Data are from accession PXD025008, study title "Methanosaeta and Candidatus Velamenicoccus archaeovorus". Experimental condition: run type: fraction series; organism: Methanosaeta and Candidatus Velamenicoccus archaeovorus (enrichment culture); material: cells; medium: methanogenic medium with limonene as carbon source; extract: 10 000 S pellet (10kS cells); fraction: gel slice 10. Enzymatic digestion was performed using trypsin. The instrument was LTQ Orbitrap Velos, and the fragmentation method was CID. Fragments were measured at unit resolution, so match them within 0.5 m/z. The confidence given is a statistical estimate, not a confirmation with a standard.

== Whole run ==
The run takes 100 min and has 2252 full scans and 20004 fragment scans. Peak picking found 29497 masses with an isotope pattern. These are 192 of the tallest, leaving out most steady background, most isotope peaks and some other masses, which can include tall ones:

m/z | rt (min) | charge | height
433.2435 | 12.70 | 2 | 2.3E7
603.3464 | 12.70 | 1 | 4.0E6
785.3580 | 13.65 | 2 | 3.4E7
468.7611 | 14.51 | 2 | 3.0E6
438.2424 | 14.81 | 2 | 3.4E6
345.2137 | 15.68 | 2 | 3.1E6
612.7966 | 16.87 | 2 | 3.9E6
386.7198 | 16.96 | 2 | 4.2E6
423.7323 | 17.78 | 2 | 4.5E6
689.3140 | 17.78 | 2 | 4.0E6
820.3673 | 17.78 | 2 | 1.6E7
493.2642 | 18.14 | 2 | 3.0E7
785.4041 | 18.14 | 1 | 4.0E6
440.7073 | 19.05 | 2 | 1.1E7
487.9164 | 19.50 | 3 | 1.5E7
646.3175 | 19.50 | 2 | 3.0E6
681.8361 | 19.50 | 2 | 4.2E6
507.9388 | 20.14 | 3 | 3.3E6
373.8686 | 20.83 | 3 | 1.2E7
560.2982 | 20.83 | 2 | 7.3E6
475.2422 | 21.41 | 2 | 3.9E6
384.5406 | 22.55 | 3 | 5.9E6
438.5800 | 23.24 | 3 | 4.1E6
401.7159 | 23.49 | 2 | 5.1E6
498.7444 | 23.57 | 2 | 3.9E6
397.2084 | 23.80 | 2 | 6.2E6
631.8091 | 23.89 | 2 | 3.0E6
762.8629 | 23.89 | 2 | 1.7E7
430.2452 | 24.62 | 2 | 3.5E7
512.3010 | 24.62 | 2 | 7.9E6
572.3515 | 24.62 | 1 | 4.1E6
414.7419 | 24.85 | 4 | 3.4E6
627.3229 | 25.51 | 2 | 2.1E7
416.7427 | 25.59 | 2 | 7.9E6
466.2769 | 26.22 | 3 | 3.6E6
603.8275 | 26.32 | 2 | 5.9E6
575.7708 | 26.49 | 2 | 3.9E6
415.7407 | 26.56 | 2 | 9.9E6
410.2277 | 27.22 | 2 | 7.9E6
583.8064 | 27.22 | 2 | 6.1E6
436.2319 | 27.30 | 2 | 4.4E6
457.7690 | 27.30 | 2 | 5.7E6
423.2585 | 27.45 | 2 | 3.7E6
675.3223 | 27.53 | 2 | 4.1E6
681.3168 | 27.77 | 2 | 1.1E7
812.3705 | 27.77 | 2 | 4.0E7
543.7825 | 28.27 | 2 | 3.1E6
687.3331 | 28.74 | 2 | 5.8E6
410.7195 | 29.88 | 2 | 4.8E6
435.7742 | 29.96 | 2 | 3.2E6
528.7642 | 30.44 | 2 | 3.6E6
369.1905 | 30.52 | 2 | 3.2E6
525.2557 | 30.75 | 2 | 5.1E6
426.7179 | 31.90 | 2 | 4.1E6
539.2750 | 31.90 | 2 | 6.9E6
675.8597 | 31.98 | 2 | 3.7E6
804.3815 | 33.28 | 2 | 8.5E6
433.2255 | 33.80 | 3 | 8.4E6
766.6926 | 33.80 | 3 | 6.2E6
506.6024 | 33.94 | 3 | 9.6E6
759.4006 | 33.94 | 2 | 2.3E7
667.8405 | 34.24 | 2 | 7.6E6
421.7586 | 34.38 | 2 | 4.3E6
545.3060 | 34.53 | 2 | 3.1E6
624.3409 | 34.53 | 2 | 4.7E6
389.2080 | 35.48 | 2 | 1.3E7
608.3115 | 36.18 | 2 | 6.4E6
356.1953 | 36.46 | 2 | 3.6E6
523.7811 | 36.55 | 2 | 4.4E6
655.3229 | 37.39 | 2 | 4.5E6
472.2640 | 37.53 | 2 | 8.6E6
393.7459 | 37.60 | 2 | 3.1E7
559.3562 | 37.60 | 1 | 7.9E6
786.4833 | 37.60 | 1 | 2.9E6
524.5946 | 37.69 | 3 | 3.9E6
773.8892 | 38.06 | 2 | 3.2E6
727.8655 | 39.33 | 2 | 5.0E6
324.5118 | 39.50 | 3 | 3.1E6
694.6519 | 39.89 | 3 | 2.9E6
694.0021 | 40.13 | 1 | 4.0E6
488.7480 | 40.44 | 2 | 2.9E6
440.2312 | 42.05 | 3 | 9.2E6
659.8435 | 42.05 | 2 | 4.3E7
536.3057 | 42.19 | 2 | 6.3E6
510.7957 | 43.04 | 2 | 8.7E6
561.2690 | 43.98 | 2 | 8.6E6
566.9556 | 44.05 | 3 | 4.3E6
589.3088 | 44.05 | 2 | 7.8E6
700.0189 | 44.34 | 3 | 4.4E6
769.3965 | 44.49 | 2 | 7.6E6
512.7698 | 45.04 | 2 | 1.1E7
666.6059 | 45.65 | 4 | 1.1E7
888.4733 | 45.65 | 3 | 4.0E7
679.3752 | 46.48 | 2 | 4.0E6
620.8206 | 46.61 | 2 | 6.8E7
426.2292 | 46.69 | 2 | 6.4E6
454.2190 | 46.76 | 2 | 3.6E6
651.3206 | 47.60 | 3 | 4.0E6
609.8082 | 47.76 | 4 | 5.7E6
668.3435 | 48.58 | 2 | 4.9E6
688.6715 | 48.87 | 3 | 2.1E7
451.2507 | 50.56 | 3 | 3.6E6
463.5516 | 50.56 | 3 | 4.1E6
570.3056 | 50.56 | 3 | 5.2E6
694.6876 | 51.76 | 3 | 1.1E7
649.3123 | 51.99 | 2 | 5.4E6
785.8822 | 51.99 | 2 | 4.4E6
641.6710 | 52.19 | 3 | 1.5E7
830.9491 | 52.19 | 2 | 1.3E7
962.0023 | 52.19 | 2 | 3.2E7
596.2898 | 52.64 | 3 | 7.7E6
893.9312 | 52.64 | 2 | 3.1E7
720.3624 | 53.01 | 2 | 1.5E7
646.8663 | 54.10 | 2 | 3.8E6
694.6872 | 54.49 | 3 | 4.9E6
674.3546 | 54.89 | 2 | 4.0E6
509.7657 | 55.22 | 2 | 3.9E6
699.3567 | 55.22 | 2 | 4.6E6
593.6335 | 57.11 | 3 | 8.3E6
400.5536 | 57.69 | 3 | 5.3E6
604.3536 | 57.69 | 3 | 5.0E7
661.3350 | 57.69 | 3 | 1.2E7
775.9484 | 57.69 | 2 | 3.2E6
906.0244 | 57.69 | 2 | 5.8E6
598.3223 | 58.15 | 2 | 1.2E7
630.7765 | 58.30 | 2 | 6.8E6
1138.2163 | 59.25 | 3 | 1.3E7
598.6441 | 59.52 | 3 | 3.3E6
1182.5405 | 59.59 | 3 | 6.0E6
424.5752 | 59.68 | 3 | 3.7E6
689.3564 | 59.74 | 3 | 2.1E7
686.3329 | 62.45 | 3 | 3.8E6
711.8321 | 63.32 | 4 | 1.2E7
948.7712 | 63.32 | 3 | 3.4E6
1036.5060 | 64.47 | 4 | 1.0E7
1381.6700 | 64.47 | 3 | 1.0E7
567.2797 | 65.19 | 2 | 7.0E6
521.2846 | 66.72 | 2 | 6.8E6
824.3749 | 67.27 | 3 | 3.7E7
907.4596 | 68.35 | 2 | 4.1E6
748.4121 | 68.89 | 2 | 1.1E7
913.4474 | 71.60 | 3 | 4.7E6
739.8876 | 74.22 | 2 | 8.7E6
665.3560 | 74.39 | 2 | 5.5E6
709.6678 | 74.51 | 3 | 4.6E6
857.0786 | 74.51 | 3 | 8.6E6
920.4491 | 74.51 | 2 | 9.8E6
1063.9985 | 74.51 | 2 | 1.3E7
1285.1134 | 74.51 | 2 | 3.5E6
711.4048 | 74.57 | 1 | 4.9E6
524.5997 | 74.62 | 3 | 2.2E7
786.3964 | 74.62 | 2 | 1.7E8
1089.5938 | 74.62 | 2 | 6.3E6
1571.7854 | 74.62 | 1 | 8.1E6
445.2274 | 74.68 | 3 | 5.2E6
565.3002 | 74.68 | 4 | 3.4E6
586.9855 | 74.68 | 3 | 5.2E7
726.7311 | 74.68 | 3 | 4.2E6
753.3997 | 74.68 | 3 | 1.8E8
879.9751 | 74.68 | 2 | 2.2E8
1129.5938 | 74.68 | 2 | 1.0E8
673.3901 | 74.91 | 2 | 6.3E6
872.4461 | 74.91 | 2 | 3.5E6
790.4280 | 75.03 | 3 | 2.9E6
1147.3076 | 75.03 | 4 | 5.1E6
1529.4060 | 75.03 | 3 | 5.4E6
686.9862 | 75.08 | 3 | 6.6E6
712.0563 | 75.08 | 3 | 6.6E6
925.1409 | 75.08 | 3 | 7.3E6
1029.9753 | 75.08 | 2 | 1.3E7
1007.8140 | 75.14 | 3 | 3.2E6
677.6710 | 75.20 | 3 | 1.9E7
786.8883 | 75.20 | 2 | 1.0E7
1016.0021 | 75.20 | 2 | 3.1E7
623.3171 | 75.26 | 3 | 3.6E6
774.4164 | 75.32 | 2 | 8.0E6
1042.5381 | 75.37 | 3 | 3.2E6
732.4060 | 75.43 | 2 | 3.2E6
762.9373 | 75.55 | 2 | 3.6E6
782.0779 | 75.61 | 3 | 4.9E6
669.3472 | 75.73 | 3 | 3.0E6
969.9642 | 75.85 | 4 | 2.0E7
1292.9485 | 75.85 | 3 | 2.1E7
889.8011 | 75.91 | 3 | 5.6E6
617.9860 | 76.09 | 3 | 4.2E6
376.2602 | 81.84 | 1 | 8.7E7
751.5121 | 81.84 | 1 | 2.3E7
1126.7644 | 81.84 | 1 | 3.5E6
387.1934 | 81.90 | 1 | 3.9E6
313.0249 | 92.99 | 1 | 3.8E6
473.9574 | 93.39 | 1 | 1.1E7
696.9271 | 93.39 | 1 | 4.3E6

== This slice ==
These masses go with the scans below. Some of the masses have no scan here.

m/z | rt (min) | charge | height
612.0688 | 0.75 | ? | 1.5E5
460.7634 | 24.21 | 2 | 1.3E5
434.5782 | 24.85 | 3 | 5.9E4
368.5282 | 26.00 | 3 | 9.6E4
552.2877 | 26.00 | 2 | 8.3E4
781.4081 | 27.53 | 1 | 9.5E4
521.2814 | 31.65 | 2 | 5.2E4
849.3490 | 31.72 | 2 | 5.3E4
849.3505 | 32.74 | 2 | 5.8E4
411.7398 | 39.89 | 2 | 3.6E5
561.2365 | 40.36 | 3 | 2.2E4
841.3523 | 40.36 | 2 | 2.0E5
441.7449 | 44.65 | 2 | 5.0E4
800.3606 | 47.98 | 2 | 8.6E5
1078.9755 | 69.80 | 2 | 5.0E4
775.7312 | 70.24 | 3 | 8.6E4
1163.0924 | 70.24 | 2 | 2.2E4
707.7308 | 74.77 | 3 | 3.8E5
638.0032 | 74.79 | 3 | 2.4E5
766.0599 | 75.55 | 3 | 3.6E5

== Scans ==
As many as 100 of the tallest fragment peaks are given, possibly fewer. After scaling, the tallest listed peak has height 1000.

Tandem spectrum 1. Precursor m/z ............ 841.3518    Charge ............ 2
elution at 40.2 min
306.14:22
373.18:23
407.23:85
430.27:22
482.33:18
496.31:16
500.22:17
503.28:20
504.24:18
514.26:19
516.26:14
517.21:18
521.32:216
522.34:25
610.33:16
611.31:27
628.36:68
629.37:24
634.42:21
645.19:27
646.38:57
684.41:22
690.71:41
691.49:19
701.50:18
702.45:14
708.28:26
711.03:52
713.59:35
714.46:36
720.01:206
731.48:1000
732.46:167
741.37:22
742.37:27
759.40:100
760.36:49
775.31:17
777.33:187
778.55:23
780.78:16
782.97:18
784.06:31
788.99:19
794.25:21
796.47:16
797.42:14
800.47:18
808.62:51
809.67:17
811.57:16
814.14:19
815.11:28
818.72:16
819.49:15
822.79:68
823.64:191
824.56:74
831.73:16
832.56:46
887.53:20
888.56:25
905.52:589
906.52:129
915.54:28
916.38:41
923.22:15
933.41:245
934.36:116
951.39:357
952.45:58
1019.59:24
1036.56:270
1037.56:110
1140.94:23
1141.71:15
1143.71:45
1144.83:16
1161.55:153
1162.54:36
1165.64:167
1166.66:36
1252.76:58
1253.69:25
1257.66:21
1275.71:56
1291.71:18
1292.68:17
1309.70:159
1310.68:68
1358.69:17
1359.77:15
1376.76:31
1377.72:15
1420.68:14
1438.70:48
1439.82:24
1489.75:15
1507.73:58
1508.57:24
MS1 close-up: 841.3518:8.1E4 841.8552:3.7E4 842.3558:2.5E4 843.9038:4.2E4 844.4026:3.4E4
What it could be:
* DQEGSEMC(pam)PINTMR, 0.99
Fragment assignments:
ion	m/z
y2+	306.14
y3+	407.23
y4+	521.32
y5+	634.42
y6+	731.48
y7+	905.52
y8+	1036.56
y9+	1165.64
y10+	1252.76
y11+	1309.70
y12+	1438.70
y12++	720.01
y13++	784.06
b3+	373.18
b4+	430.27
b6+	646.38
b7+	777.33
b8+	951.39
b10+	1161.55
b11+	1275.71
b12+	1376.76
b13+	1507.73
y6-NH3+	714.46
y7-NH3+	888.56
y8-NH3+	1019.59
b6-H2O+	628.36
b7-H2O+	759.40
b8-H2O+	933.41
b11-H2O+	1257.66
parent-H2O++	832.56
y4+ M+1	522.34
y6+ M+1	732.46
y7+ M+1	906.52
b8+ M+1	952.45
y8+ M+1	1037.56
b10+ M+1	1162.54
y9+ M+1	1166.66
y10+ M+1	1253.69
y11+ M+1	1310.68
b12+ M+1	1377.72
y12+ M+1	1439.82
b13+ M+1	1508.57

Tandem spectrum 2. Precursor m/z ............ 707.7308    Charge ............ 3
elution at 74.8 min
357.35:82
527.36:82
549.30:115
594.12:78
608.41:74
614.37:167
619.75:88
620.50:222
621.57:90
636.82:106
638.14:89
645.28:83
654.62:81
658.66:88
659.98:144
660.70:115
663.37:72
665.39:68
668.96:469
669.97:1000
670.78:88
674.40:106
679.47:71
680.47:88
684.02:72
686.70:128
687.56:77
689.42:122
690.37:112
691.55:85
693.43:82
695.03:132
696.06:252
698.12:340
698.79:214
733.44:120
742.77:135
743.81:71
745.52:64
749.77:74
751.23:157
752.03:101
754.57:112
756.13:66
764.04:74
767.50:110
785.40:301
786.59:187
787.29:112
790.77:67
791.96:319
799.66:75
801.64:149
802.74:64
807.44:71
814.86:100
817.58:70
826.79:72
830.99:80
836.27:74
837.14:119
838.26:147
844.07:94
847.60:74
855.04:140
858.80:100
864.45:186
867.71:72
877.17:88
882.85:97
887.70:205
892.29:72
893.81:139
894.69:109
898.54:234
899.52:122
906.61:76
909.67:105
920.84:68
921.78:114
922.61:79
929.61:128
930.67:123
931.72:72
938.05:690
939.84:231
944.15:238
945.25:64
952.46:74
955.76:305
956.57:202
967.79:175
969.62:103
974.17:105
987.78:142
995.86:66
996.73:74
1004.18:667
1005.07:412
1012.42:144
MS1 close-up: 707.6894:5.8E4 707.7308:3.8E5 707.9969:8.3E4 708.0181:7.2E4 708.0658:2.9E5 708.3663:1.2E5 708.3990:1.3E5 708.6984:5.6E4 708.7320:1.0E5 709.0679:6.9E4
What it could be:
* GIIEGDTVPLDLNAVSGILPK, 0.99
Fragment assignments:
ion	m/z
y5+	527.36
y6+	614.37
y9+	898.54
y12++	620.50
y13++	668.96
y17++	855.04
b8+	785.40
b15++	754.57
b9-H2O+	864.45
y3+ or y7++	357.35
b8+ M+1	786.59
y9+ M+1	899.52

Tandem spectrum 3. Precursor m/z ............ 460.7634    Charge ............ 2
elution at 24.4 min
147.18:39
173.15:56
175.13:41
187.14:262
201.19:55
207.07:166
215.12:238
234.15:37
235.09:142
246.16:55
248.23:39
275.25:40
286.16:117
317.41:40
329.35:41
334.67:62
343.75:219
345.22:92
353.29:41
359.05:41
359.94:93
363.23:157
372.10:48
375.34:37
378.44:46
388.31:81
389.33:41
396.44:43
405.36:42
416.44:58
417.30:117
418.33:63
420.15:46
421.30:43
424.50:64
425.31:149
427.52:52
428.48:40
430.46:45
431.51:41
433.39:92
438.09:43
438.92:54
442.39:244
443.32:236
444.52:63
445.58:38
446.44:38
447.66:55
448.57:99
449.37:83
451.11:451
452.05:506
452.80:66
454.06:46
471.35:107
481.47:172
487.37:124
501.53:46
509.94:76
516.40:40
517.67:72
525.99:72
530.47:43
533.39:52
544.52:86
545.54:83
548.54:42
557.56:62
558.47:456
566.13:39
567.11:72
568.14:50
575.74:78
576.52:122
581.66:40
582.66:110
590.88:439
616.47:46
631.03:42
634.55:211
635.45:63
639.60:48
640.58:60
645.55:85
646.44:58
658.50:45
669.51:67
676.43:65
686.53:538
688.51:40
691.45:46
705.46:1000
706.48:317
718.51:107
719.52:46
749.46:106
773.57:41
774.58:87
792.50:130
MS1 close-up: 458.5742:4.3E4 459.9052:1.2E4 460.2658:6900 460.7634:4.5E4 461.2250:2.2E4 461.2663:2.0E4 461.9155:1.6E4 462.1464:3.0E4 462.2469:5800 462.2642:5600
What it could be:
* AYQGLIQK, 0.95
Fragment assignments:
ion	m/z
y1+	147.18
y2+	275.25
y3+	388.31
y5+	558.47
y6+	686.53
y6++	343.75
y7++	425.31
b2+	235.09
b3+	363.23
b5+	533.39
b7+	774.58
b3-H2O+	345.22
b5-NH3+	516.40
a2+	207.07
parent-H2O++	452.05

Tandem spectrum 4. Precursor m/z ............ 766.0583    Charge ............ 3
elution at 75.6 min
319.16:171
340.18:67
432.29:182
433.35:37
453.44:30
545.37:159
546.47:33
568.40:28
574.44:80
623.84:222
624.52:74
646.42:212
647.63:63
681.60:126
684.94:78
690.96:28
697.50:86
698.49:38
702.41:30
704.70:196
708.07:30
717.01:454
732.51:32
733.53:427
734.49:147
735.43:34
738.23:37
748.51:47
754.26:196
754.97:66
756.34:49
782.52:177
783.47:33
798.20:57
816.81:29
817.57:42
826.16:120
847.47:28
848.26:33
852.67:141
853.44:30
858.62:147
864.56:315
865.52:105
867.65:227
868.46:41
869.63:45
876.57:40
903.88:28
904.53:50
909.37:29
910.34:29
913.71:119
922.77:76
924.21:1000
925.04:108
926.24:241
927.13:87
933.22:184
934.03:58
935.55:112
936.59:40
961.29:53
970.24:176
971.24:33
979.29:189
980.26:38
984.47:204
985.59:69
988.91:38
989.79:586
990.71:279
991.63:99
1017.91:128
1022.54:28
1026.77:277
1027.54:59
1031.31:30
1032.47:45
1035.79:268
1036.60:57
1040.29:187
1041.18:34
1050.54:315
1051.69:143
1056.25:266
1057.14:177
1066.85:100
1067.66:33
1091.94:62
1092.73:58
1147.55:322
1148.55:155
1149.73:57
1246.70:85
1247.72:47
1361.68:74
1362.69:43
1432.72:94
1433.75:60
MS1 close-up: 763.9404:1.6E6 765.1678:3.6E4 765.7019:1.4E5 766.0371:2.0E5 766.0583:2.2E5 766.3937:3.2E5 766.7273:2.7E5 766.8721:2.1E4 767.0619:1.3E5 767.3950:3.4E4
What it could be:
* ILIIDDDADYVDAMSTLLTAK, 0.99
Fragment assignments:
ion	m/z
y3+	319.16
y4+	432.29
y5+	545.37
y6+	646.42
y7+	733.53
y8+	864.56
y9+	935.55
y10+	1050.54
y18++	979.29
y19++	1035.79
b3+	340.18
b4+	453.44
b5+	568.40
b9+	984.47
b10+	1147.55
b10++	574.44
b11+	1246.70
b11++	623.84
b12+	1361.68
b12++	681.60
b13+	1432.72
b13++	717.01
b14++	782.52
b15++	826.16
b16++	876.57
b17++	933.22
b18++	989.79
b19++	1040.29
y8-NH3+	847.47
b16-H2O++	867.65
b17-H2O++	924.21
y4+ M+1	433.35
y5+ M+1	546.47
y7+ M+1	734.49
y8+ M+1	865.52
y9+ M+1	936.59
b9+ M+1	985.59
y10+ M+1	1051.69
b10+ M+1	1148.55
b11+ M+1	1247.72
b12+ M+1	1362.69
b13+ M+1	1433.75

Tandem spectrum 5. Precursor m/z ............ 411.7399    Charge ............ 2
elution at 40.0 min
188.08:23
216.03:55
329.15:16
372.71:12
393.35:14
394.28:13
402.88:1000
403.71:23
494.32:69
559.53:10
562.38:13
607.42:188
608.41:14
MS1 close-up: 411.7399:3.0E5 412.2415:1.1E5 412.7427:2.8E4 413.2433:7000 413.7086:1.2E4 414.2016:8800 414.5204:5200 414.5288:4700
What it could be:
* NTLFSIK, 0.90
Fragment assignments:
ion	m/z
y4+	494.32
y5+	607.42
b2+	216.03
a2+	188.08
parent-H2O++	402.88
y5+ M+1	608.41

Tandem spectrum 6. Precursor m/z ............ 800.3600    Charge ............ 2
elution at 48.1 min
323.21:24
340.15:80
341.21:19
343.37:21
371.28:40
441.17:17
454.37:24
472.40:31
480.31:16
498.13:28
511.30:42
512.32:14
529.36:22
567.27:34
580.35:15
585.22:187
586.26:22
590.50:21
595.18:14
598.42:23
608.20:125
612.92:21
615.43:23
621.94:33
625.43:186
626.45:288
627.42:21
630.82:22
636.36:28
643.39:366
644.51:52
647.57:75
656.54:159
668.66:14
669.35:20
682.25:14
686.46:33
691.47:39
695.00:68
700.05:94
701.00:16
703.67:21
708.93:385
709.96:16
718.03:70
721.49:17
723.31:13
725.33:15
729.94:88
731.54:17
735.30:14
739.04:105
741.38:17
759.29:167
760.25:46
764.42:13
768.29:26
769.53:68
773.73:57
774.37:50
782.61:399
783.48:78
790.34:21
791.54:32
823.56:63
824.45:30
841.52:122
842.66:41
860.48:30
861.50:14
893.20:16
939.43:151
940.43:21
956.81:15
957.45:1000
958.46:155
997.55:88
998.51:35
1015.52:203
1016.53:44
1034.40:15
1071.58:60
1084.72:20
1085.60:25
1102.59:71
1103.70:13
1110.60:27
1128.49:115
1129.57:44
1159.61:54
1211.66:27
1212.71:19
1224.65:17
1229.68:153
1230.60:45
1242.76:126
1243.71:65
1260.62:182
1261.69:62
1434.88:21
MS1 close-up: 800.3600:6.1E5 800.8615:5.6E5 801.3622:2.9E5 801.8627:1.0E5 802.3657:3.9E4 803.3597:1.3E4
What it could be:
* ISGLTGNPTC(pam)SGTC(pam)F, 0.99
Fragment assignments:
ion	m/z
y2+	340.15
y3+	441.17
y4+	498.13
y5+	585.22
y6+	759.29
y7+	860.48
y8+	957.45
y9+	1071.58
y10+	1128.49
y11+	1229.68
b4+	371.28
b5+	472.40
b6+	529.36
b7+	643.39
b9+	841.52
b10+	1015.52
b11+	1102.59
b12+	1159.61
b13+	1260.62
y5-H2O+	567.27
y8-H2O+	939.43
b5-H2O+	454.37
b6-H2O+	511.30
b7-H2O+	625.43
b7-NH3+	626.45
b9-H2O+	823.56
b10-H2O+	997.55
b11-NH3+	1085.60
b13-H2O+	1242.76
a7+	615.43
b6-H2O+ M+1	512.32
y5+ M+1	586.26
b7-NH3+ M+1	627.42
b7+ M+1	644.51
y6+ M+1	760.25
b9+ M+1	842.66
y7+ M+1	861.50
y8-H2O+ M+1	940.43
y8+ M+1	958.46
b10+ M+1	1016.53
b11+ M+1	1103.70
y10+ M+1	1129.57
y11+ M+1	1230.60
b13+ M+1	1261.69

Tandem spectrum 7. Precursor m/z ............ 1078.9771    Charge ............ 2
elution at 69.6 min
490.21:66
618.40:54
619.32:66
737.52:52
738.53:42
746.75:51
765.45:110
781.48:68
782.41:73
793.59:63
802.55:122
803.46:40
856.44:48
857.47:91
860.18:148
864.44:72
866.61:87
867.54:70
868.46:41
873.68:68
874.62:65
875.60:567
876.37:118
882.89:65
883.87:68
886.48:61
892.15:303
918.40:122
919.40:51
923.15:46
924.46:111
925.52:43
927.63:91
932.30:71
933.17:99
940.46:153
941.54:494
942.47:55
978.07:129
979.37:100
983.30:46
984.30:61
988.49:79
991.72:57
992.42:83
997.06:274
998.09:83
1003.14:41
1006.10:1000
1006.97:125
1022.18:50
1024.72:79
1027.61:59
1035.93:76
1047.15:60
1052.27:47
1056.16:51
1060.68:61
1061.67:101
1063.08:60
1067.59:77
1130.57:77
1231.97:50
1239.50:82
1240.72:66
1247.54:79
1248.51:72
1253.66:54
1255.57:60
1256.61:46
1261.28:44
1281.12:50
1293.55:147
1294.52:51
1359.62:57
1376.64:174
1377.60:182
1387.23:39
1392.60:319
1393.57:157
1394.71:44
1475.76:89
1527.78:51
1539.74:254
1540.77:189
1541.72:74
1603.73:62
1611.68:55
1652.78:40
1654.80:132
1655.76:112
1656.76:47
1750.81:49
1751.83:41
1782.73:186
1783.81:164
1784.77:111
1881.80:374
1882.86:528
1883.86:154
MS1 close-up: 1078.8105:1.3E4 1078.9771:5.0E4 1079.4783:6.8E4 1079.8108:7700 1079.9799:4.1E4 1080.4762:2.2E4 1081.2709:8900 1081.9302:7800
What it could be: unassigned

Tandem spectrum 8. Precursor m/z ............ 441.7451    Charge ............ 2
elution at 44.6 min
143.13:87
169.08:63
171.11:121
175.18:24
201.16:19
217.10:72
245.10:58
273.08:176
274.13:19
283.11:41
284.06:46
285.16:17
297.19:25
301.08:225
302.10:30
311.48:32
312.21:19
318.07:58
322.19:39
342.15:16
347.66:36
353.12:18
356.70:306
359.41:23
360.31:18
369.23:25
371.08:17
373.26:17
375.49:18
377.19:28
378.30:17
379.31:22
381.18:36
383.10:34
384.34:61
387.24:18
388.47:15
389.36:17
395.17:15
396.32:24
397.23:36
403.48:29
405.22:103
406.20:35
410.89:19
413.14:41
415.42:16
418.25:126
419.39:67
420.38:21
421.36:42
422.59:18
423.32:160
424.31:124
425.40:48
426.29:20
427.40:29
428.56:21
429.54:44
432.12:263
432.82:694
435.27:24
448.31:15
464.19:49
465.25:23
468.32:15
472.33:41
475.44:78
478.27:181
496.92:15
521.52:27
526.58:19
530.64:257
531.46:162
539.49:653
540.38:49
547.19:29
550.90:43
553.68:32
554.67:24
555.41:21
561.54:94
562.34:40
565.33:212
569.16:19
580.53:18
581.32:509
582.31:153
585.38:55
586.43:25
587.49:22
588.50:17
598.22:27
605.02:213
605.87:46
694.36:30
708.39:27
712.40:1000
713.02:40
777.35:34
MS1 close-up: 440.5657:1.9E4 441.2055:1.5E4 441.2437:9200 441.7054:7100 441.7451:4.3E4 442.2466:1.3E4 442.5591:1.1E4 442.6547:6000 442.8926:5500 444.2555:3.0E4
What it could be:
* AVFSGVFR, 0.99
Fragment assignments:
ion	m/z
y1+	175.18
y2+	322.19
y3+	421.36
y4+	478.27
y5+	565.33
y6+	712.40
y6++	356.70
b2+	171.11
b4+	405.22
b7+	708.39
y6-H2O+	694.36
a2+	143.13
parent-H2O++	432.82

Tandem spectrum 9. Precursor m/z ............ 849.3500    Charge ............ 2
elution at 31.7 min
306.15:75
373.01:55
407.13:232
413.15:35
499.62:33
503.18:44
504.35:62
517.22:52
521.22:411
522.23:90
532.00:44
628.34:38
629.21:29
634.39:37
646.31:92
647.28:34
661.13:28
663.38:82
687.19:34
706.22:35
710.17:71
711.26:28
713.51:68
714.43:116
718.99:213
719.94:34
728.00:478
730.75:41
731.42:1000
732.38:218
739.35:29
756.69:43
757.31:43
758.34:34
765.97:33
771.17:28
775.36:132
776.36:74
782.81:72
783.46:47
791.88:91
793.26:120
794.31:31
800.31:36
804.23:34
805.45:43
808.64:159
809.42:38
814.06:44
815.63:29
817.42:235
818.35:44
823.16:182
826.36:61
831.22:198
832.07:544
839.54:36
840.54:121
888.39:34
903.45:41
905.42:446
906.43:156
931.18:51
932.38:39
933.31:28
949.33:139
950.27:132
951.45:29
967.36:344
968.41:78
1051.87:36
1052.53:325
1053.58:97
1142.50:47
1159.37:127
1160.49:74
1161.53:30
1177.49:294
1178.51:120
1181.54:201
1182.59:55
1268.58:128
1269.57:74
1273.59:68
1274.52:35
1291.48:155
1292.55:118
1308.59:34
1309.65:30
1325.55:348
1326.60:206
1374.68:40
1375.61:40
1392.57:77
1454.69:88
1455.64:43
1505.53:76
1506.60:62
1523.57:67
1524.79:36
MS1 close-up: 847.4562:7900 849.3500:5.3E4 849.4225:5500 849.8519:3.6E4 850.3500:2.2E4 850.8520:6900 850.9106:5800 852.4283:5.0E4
Relative to scan 1, this peptide measures about 16.00 Da heavier. Shared peaks include that scan's b6+, y2+, y3+, y4+, y5+, y6+ and y7+. Shifted by that mass: scan 1's b7+ to 793.26, b8+ to 967.36, b10+ to 1177.49, b11+ to 1291.48, b12+ to 1392.57.
What it could be:
* DQEGSEM(ox)C(pam)PINTMR, 0.99
Fragment assignments:
ion	m/z
y2+	306.15
y3+	407.13
y4+	521.22
y5+	634.39
y6+	731.42
y7+	905.42
y8+	1052.53
y9+	1181.54
y10+	1268.58
y11+	1325.55
y11++	663.38
y12+	1454.69
y12++	728.00
y13++	791.88
b5+	517.22
b6+	646.31
b7+	793.26
b8+	967.36
b10+	1177.49
b11+	1291.48
b12+	1392.57
b13+	1523.57
y4-H2O+	503.18
y4-NH3+	504.35
y6-NH3+	714.43
y7-NH3+	888.39
y11-NH3+	1308.59
y12-H2O++	718.99
b4-NH3+	413.15
b6-H2O+	628.34
b7-H2O+	775.36
b8-H2O+	949.33
b10-H2O+	1159.37
b11-H2O+	1273.59
b12-NH3+	1375.61
b13-H2O+	1505.53
parent-H2O++	840.54
y4+ M+1	522.23
b6+ M+1	647.28
y6+ M+1	732.38
b7+ M+1	794.31
y7+ M+1	906.43
b8+ M+1	968.41
y8+ M+1	1053.58
b10+ M+1	1178.51
y9+ M+1	1182.59
y10+ M+1	1269.57
b11+ M+1	1292.55
y11-NH3+ M+1	1309.65
y11+ M+1	1326.60
y12+ M+1	1455.64

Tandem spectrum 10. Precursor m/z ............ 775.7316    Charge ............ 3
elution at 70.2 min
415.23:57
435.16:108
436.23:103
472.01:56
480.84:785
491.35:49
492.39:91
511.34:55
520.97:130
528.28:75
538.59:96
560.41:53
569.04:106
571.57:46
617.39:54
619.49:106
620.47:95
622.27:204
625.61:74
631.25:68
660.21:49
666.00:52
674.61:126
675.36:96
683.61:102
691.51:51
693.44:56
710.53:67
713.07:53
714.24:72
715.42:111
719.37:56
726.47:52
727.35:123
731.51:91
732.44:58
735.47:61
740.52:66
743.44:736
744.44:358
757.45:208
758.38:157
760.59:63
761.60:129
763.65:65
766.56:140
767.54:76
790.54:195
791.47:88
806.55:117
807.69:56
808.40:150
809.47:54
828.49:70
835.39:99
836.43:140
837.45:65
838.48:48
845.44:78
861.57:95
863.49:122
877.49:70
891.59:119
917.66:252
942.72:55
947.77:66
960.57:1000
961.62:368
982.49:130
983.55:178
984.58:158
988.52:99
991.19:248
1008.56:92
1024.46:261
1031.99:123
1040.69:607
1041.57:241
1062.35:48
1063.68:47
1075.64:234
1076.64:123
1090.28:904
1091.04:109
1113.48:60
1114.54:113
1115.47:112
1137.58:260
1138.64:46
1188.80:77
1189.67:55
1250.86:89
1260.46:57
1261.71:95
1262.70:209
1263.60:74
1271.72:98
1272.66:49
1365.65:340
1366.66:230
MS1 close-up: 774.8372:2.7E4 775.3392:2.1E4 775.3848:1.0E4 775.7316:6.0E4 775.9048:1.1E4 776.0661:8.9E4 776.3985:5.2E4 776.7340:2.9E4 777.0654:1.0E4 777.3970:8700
What it could be:
* IMSANNLTYELDPGSNIFVVK, 0.99
Fragment assignments:
ion	m/z
y4+	492.39
y7+	806.55
y8+	863.49
y9+	960.57
y9++	480.84
y10+	1075.64
y10++	538.59
y11+	1188.80
b6+	631.25
b8+	845.44
b9+	1008.56
b10+	1137.58
b12+	1365.65
b12++	683.61
b14++	760.59
b17++	917.66
b18++	991.19
b19++	1040.69
b20++	1090.28
b7-H2O+	726.47
b7-NH3+	727.35
b8-NH3+	828.49
b12-H2O++	674.61
y7+ M+1	807.69
y9+ M+1	961.62
y10+ M+1	1076.64
b10+ M+1	1138.64
y11+ M+1	1189.67
b12+ M+1	1366.66

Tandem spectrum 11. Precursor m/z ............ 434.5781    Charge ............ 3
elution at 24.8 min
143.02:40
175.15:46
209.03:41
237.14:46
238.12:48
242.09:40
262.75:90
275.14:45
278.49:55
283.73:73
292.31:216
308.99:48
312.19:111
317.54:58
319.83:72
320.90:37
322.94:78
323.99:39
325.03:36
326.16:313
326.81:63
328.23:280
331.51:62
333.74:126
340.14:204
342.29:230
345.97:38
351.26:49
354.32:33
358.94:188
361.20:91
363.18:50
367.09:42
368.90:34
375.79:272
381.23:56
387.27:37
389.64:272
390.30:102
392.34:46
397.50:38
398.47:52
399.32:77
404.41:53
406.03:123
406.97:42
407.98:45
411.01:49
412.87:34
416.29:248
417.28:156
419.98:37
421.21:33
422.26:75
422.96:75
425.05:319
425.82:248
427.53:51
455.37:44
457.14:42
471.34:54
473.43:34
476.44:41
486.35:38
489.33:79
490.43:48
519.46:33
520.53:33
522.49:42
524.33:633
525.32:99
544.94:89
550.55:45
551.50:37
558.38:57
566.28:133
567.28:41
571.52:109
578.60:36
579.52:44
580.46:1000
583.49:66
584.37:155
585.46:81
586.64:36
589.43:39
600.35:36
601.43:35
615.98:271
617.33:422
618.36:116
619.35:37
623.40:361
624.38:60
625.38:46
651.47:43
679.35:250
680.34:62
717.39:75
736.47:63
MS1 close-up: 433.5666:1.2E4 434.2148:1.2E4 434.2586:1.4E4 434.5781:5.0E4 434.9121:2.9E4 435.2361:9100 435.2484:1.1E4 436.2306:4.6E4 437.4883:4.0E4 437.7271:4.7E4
What it could be:
* AAAHSQIVYLTK, 0.99
Fragment assignments:
ion	m/z
y3+	361.20
y4+	524.33
y4++	262.75
y5+	623.40
y5++	312.19
y6+	736.47
y9++	544.94
y10++	580.46
y11++	615.98
b2+	143.02
b4+	351.26
b6+	566.28
b7+	679.35
b7++	340.14
b8++	389.64
y10-H2O++	571.52
y4+ M+1	525.32
b6+ M+1	567.28
y5+ M+1	624.38
b7+ M+1	680.34

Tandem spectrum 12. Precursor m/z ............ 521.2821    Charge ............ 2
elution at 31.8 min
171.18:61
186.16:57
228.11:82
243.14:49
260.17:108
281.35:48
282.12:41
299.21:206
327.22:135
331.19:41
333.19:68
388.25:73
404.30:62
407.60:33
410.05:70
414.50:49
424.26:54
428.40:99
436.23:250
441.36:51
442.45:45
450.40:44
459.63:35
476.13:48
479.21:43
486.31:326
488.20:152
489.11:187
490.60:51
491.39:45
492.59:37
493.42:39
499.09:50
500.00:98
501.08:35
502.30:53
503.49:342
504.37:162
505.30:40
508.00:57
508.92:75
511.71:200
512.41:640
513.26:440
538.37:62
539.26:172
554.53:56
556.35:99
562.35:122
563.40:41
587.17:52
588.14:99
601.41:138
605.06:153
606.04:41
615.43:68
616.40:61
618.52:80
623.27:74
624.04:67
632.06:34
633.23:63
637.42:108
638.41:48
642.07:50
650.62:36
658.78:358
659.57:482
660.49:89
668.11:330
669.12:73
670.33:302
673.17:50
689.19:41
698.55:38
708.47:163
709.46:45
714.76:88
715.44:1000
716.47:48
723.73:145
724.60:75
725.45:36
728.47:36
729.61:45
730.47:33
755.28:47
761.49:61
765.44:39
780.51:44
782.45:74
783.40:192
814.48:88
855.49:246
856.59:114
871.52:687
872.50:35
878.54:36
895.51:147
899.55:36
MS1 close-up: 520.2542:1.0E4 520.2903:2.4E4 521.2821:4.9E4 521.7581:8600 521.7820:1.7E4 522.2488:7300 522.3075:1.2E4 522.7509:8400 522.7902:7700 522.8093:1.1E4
What it could be:
* GLGVNDPELK, 0.99
Fragment assignments:
ion	m/z
y2+	260.17
y4+	486.31
y5+	601.41
y6+	715.44
y7+	814.48
y8+	871.52
y8++	436.23
b2+	171.18
b3+	228.11
b4+	327.22
b5+	441.36
b6+	556.35
b8+	782.45
b9+	895.51
b5-NH3+	424.26
b6-H2O+	538.37
b6-NH3+	539.26
b8-NH3+	765.44
b9-NH3+	878.54
a4+	299.21
parent-H2O++	512.41
y6+ M+1	716.47
y8+ M+1	872.50

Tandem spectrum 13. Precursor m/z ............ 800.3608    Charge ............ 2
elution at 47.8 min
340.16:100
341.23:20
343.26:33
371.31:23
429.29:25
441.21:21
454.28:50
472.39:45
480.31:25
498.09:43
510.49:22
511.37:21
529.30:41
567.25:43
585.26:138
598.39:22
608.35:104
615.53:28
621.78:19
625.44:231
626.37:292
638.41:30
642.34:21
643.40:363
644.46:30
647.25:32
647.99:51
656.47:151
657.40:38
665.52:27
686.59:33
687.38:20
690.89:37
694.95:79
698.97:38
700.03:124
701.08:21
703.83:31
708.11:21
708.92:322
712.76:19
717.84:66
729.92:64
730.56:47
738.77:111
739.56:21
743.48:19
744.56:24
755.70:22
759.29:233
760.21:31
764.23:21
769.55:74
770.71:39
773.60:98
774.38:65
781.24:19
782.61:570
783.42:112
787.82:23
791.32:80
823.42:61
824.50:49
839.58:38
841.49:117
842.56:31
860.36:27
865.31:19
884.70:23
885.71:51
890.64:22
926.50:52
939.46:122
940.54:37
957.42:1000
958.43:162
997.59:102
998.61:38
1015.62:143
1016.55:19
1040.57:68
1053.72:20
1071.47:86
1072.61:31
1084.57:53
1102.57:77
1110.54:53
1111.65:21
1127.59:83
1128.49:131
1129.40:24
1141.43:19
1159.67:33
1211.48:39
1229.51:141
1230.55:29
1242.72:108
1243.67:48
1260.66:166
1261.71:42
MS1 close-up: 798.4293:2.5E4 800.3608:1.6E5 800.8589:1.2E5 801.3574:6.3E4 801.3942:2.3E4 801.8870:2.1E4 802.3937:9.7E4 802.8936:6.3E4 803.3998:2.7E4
Same precursor as scan 6 and at about the same time. Shared peaks include that scan's y3+, y5+, y6+, y7+, y8+, y9+, y10+ and y11+.
What it could be:
* ISGLTGNPTC(pam)SGTC(pam)F, 0.99
Fragment assignments:
ion	m/z
y2+	340.16
y3+	441.21
y5+	585.26
y6+	759.29
y7+	860.36
y8+	957.42
y9+	1071.47
y10+	1128.49
y11+	1229.51
b4+	371.31
b5+	472.39
b6+	529.30
b7+	643.40
b9+	841.49
b10+	1015.62
b11+	1102.57
b12+	1159.67
b13+	1260.66
y4-H2O+	480.31
y5-H2O+	567.25
y8-H2O+	939.46
y10-H2O+	1110.54
y11-H2O+	1211.48
b5-H2O+	454.28
b7-H2O+	625.44
b7-NH3+	626.37
b9-H2O+	823.42
b10-H2O+	997.59
b11-H2O+	1084.57
a4+	343.26
parent-H2O++	791.32
b7+ M+1	644.46
y6+ M+1	760.21
b9+ M+1	842.56
y8-H2O+ M+1	940.54
y8+ M+1	958.43
b10+ M+1	1016.55
y9+ M+1	1072.61
y10-H2O+ M+1	1111.65
y10+ M+1	1129.40
y11+ M+1	1230.55
b13+ M+1	1261.71

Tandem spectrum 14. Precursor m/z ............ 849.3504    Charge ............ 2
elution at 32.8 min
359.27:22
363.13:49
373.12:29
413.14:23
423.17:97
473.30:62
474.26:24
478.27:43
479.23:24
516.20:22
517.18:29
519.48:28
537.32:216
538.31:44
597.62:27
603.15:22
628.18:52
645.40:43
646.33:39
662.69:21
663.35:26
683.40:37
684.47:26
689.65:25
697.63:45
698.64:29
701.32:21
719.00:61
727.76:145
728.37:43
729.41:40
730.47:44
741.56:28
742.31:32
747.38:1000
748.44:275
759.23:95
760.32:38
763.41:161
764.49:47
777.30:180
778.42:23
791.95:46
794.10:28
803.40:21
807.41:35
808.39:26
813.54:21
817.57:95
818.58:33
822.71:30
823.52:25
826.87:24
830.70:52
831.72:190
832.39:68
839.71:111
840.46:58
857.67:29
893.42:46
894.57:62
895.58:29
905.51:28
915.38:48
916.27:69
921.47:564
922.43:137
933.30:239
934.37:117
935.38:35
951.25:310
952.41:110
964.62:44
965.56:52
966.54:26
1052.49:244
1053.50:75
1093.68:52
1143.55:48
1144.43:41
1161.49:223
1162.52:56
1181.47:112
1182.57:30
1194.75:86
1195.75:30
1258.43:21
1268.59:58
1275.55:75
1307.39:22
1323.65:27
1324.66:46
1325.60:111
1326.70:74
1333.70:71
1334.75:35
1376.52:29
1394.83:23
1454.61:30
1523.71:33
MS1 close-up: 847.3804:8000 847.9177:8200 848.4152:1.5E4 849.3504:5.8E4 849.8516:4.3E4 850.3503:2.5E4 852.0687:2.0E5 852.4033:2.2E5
Same precursor as scan 9. A modification may sit on another residue here, which would move the fragments between the two sites. Recurring here: that scan's b5+, b13+, y8+, y9+, y10+, y11+, y12+ and y12++.
What it could be:
* DQEGSEMC(pam)PINTM(ox)R, 0.99
Fragment assignments:
ion	m/z
y3+	423.17
y4+	537.32
y6+	747.38
y7+	921.47
y8+	1052.49
y9+	1181.47
y10+	1268.59
y11+	1325.60
y12+	1454.61
y12++	727.76
b3+	373.12
b5+	517.18
b7+	777.30
b8+	951.25
b10+	1161.49
b11+	1275.55
b12+	1376.52
b13+	1523.71
y6-NH3+	730.47
b4-NH3+	413.14
b6-H2O+	628.18
b7-H2O+	759.23
b8-H2O+	933.30
b10-H2O+	1143.55
b11-NH3+	1258.43
y4+ M+1	538.31
y6+ M+1	748.44
b7+ M+1	778.42
y7+ M+1	922.43
b8+ M+1	952.41
y8+ M+1	1053.50
b10+ M+1	1162.52
y9+ M+1	1182.57
y11+ M+1	1326.70

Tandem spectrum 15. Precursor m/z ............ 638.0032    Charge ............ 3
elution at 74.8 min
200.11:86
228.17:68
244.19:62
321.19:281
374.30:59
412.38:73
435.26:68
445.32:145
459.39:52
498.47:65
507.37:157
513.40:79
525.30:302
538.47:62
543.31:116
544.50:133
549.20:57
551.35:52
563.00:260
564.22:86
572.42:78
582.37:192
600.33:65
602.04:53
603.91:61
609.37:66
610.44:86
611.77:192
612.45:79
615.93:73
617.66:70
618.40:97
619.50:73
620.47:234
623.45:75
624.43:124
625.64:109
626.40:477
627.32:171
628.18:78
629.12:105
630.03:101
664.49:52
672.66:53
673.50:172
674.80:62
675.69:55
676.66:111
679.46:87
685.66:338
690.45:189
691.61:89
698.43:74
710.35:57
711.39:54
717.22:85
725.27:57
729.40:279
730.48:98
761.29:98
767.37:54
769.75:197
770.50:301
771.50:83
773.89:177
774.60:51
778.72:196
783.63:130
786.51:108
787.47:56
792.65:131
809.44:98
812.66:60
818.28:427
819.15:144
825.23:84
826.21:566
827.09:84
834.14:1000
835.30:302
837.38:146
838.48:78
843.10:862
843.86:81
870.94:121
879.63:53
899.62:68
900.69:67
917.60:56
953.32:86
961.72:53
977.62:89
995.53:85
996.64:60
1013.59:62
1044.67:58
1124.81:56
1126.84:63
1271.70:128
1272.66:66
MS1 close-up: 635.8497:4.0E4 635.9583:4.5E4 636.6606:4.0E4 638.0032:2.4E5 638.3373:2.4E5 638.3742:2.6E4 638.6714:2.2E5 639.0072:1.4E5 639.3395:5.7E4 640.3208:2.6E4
What it could be:
* NITTIFFGTFEPVAQAR, 0.99
Fragment assignments:
ion	m/z
y3+	374.30
y4+	445.32
y5+	544.50
y7+	770.50
y8+	917.60
y8++	459.39
y10++	538.47
y11++	611.77
y12++	685.66
y14++	792.65
y15++	843.10
b5+	543.31
b6+	690.45
b7+	837.38
b9+	995.53
b9++	498.47
b11+	1271.70
b15++	834.14
y6-H2O+	623.45
y6-NH3+	624.43
y14-H2O++	783.63
b5-H2O+	525.30
b6-NH3+	673.50
b10-H2O++	563.00
b15-H2O++	825.23
a2+	200.11
b6+ M+1	691.61
y7+ M+1	771.50
b7+ M+1	838.48
b9+ M+1	996.64
b11+ M+1	1272.66

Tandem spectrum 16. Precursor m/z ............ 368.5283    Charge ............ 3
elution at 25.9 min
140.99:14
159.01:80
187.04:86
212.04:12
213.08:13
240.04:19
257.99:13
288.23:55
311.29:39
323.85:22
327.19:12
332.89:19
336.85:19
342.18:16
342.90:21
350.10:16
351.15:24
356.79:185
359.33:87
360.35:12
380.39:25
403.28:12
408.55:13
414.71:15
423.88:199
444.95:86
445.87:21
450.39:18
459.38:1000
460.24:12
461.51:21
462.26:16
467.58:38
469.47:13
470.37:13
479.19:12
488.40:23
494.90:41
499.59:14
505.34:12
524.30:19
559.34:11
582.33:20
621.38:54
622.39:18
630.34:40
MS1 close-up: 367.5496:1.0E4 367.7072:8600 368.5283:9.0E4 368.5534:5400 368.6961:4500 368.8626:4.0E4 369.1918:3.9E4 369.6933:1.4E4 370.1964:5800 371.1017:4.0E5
What it could be:
* DAASLDKDLR, 0.99
Fragment assignments:
ion	m/z
y2+	288.23
y5++	323.85
y6++	380.39
y7++	423.88
y8++	459.38
y9++	494.90
b2+	187.04
b7++	351.15
a2+	159.01

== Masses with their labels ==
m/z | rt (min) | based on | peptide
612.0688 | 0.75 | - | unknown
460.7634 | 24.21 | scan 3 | AYQGLIQK
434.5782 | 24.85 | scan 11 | AAAHSQIVYLTK
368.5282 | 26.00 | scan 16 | DAASLDKDLR
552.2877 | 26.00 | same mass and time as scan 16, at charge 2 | DAASLDKDLR
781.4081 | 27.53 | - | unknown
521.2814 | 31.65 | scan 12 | GLGVNDPELK
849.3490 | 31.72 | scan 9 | DQEGSEM(ox)C(pam)PINTMR
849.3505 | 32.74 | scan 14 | DQEGSEMC(pam)PINTM(ox)R
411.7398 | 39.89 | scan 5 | NTLFSIK
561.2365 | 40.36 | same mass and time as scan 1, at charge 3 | DQEGSEMC(pam)PINTMR
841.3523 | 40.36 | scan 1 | DQEGSEMC(pam)PINTMR
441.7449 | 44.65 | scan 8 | AVFSGVFR
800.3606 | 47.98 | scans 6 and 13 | ISGLTGNPTC(pam)SGTC(pam)F
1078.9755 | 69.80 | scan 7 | unknown
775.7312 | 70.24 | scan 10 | IMSANNLTYELDPGSNIFVVK
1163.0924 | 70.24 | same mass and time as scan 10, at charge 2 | IMSANNLTYELDPGSNIFVVK
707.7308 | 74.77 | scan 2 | GIIEGDTVPLDLNAVSGILPK
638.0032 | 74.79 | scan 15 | NITTIFFGTFEPVAQAR
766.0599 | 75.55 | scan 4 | ILIIDDDADYVDAMSTLLTAK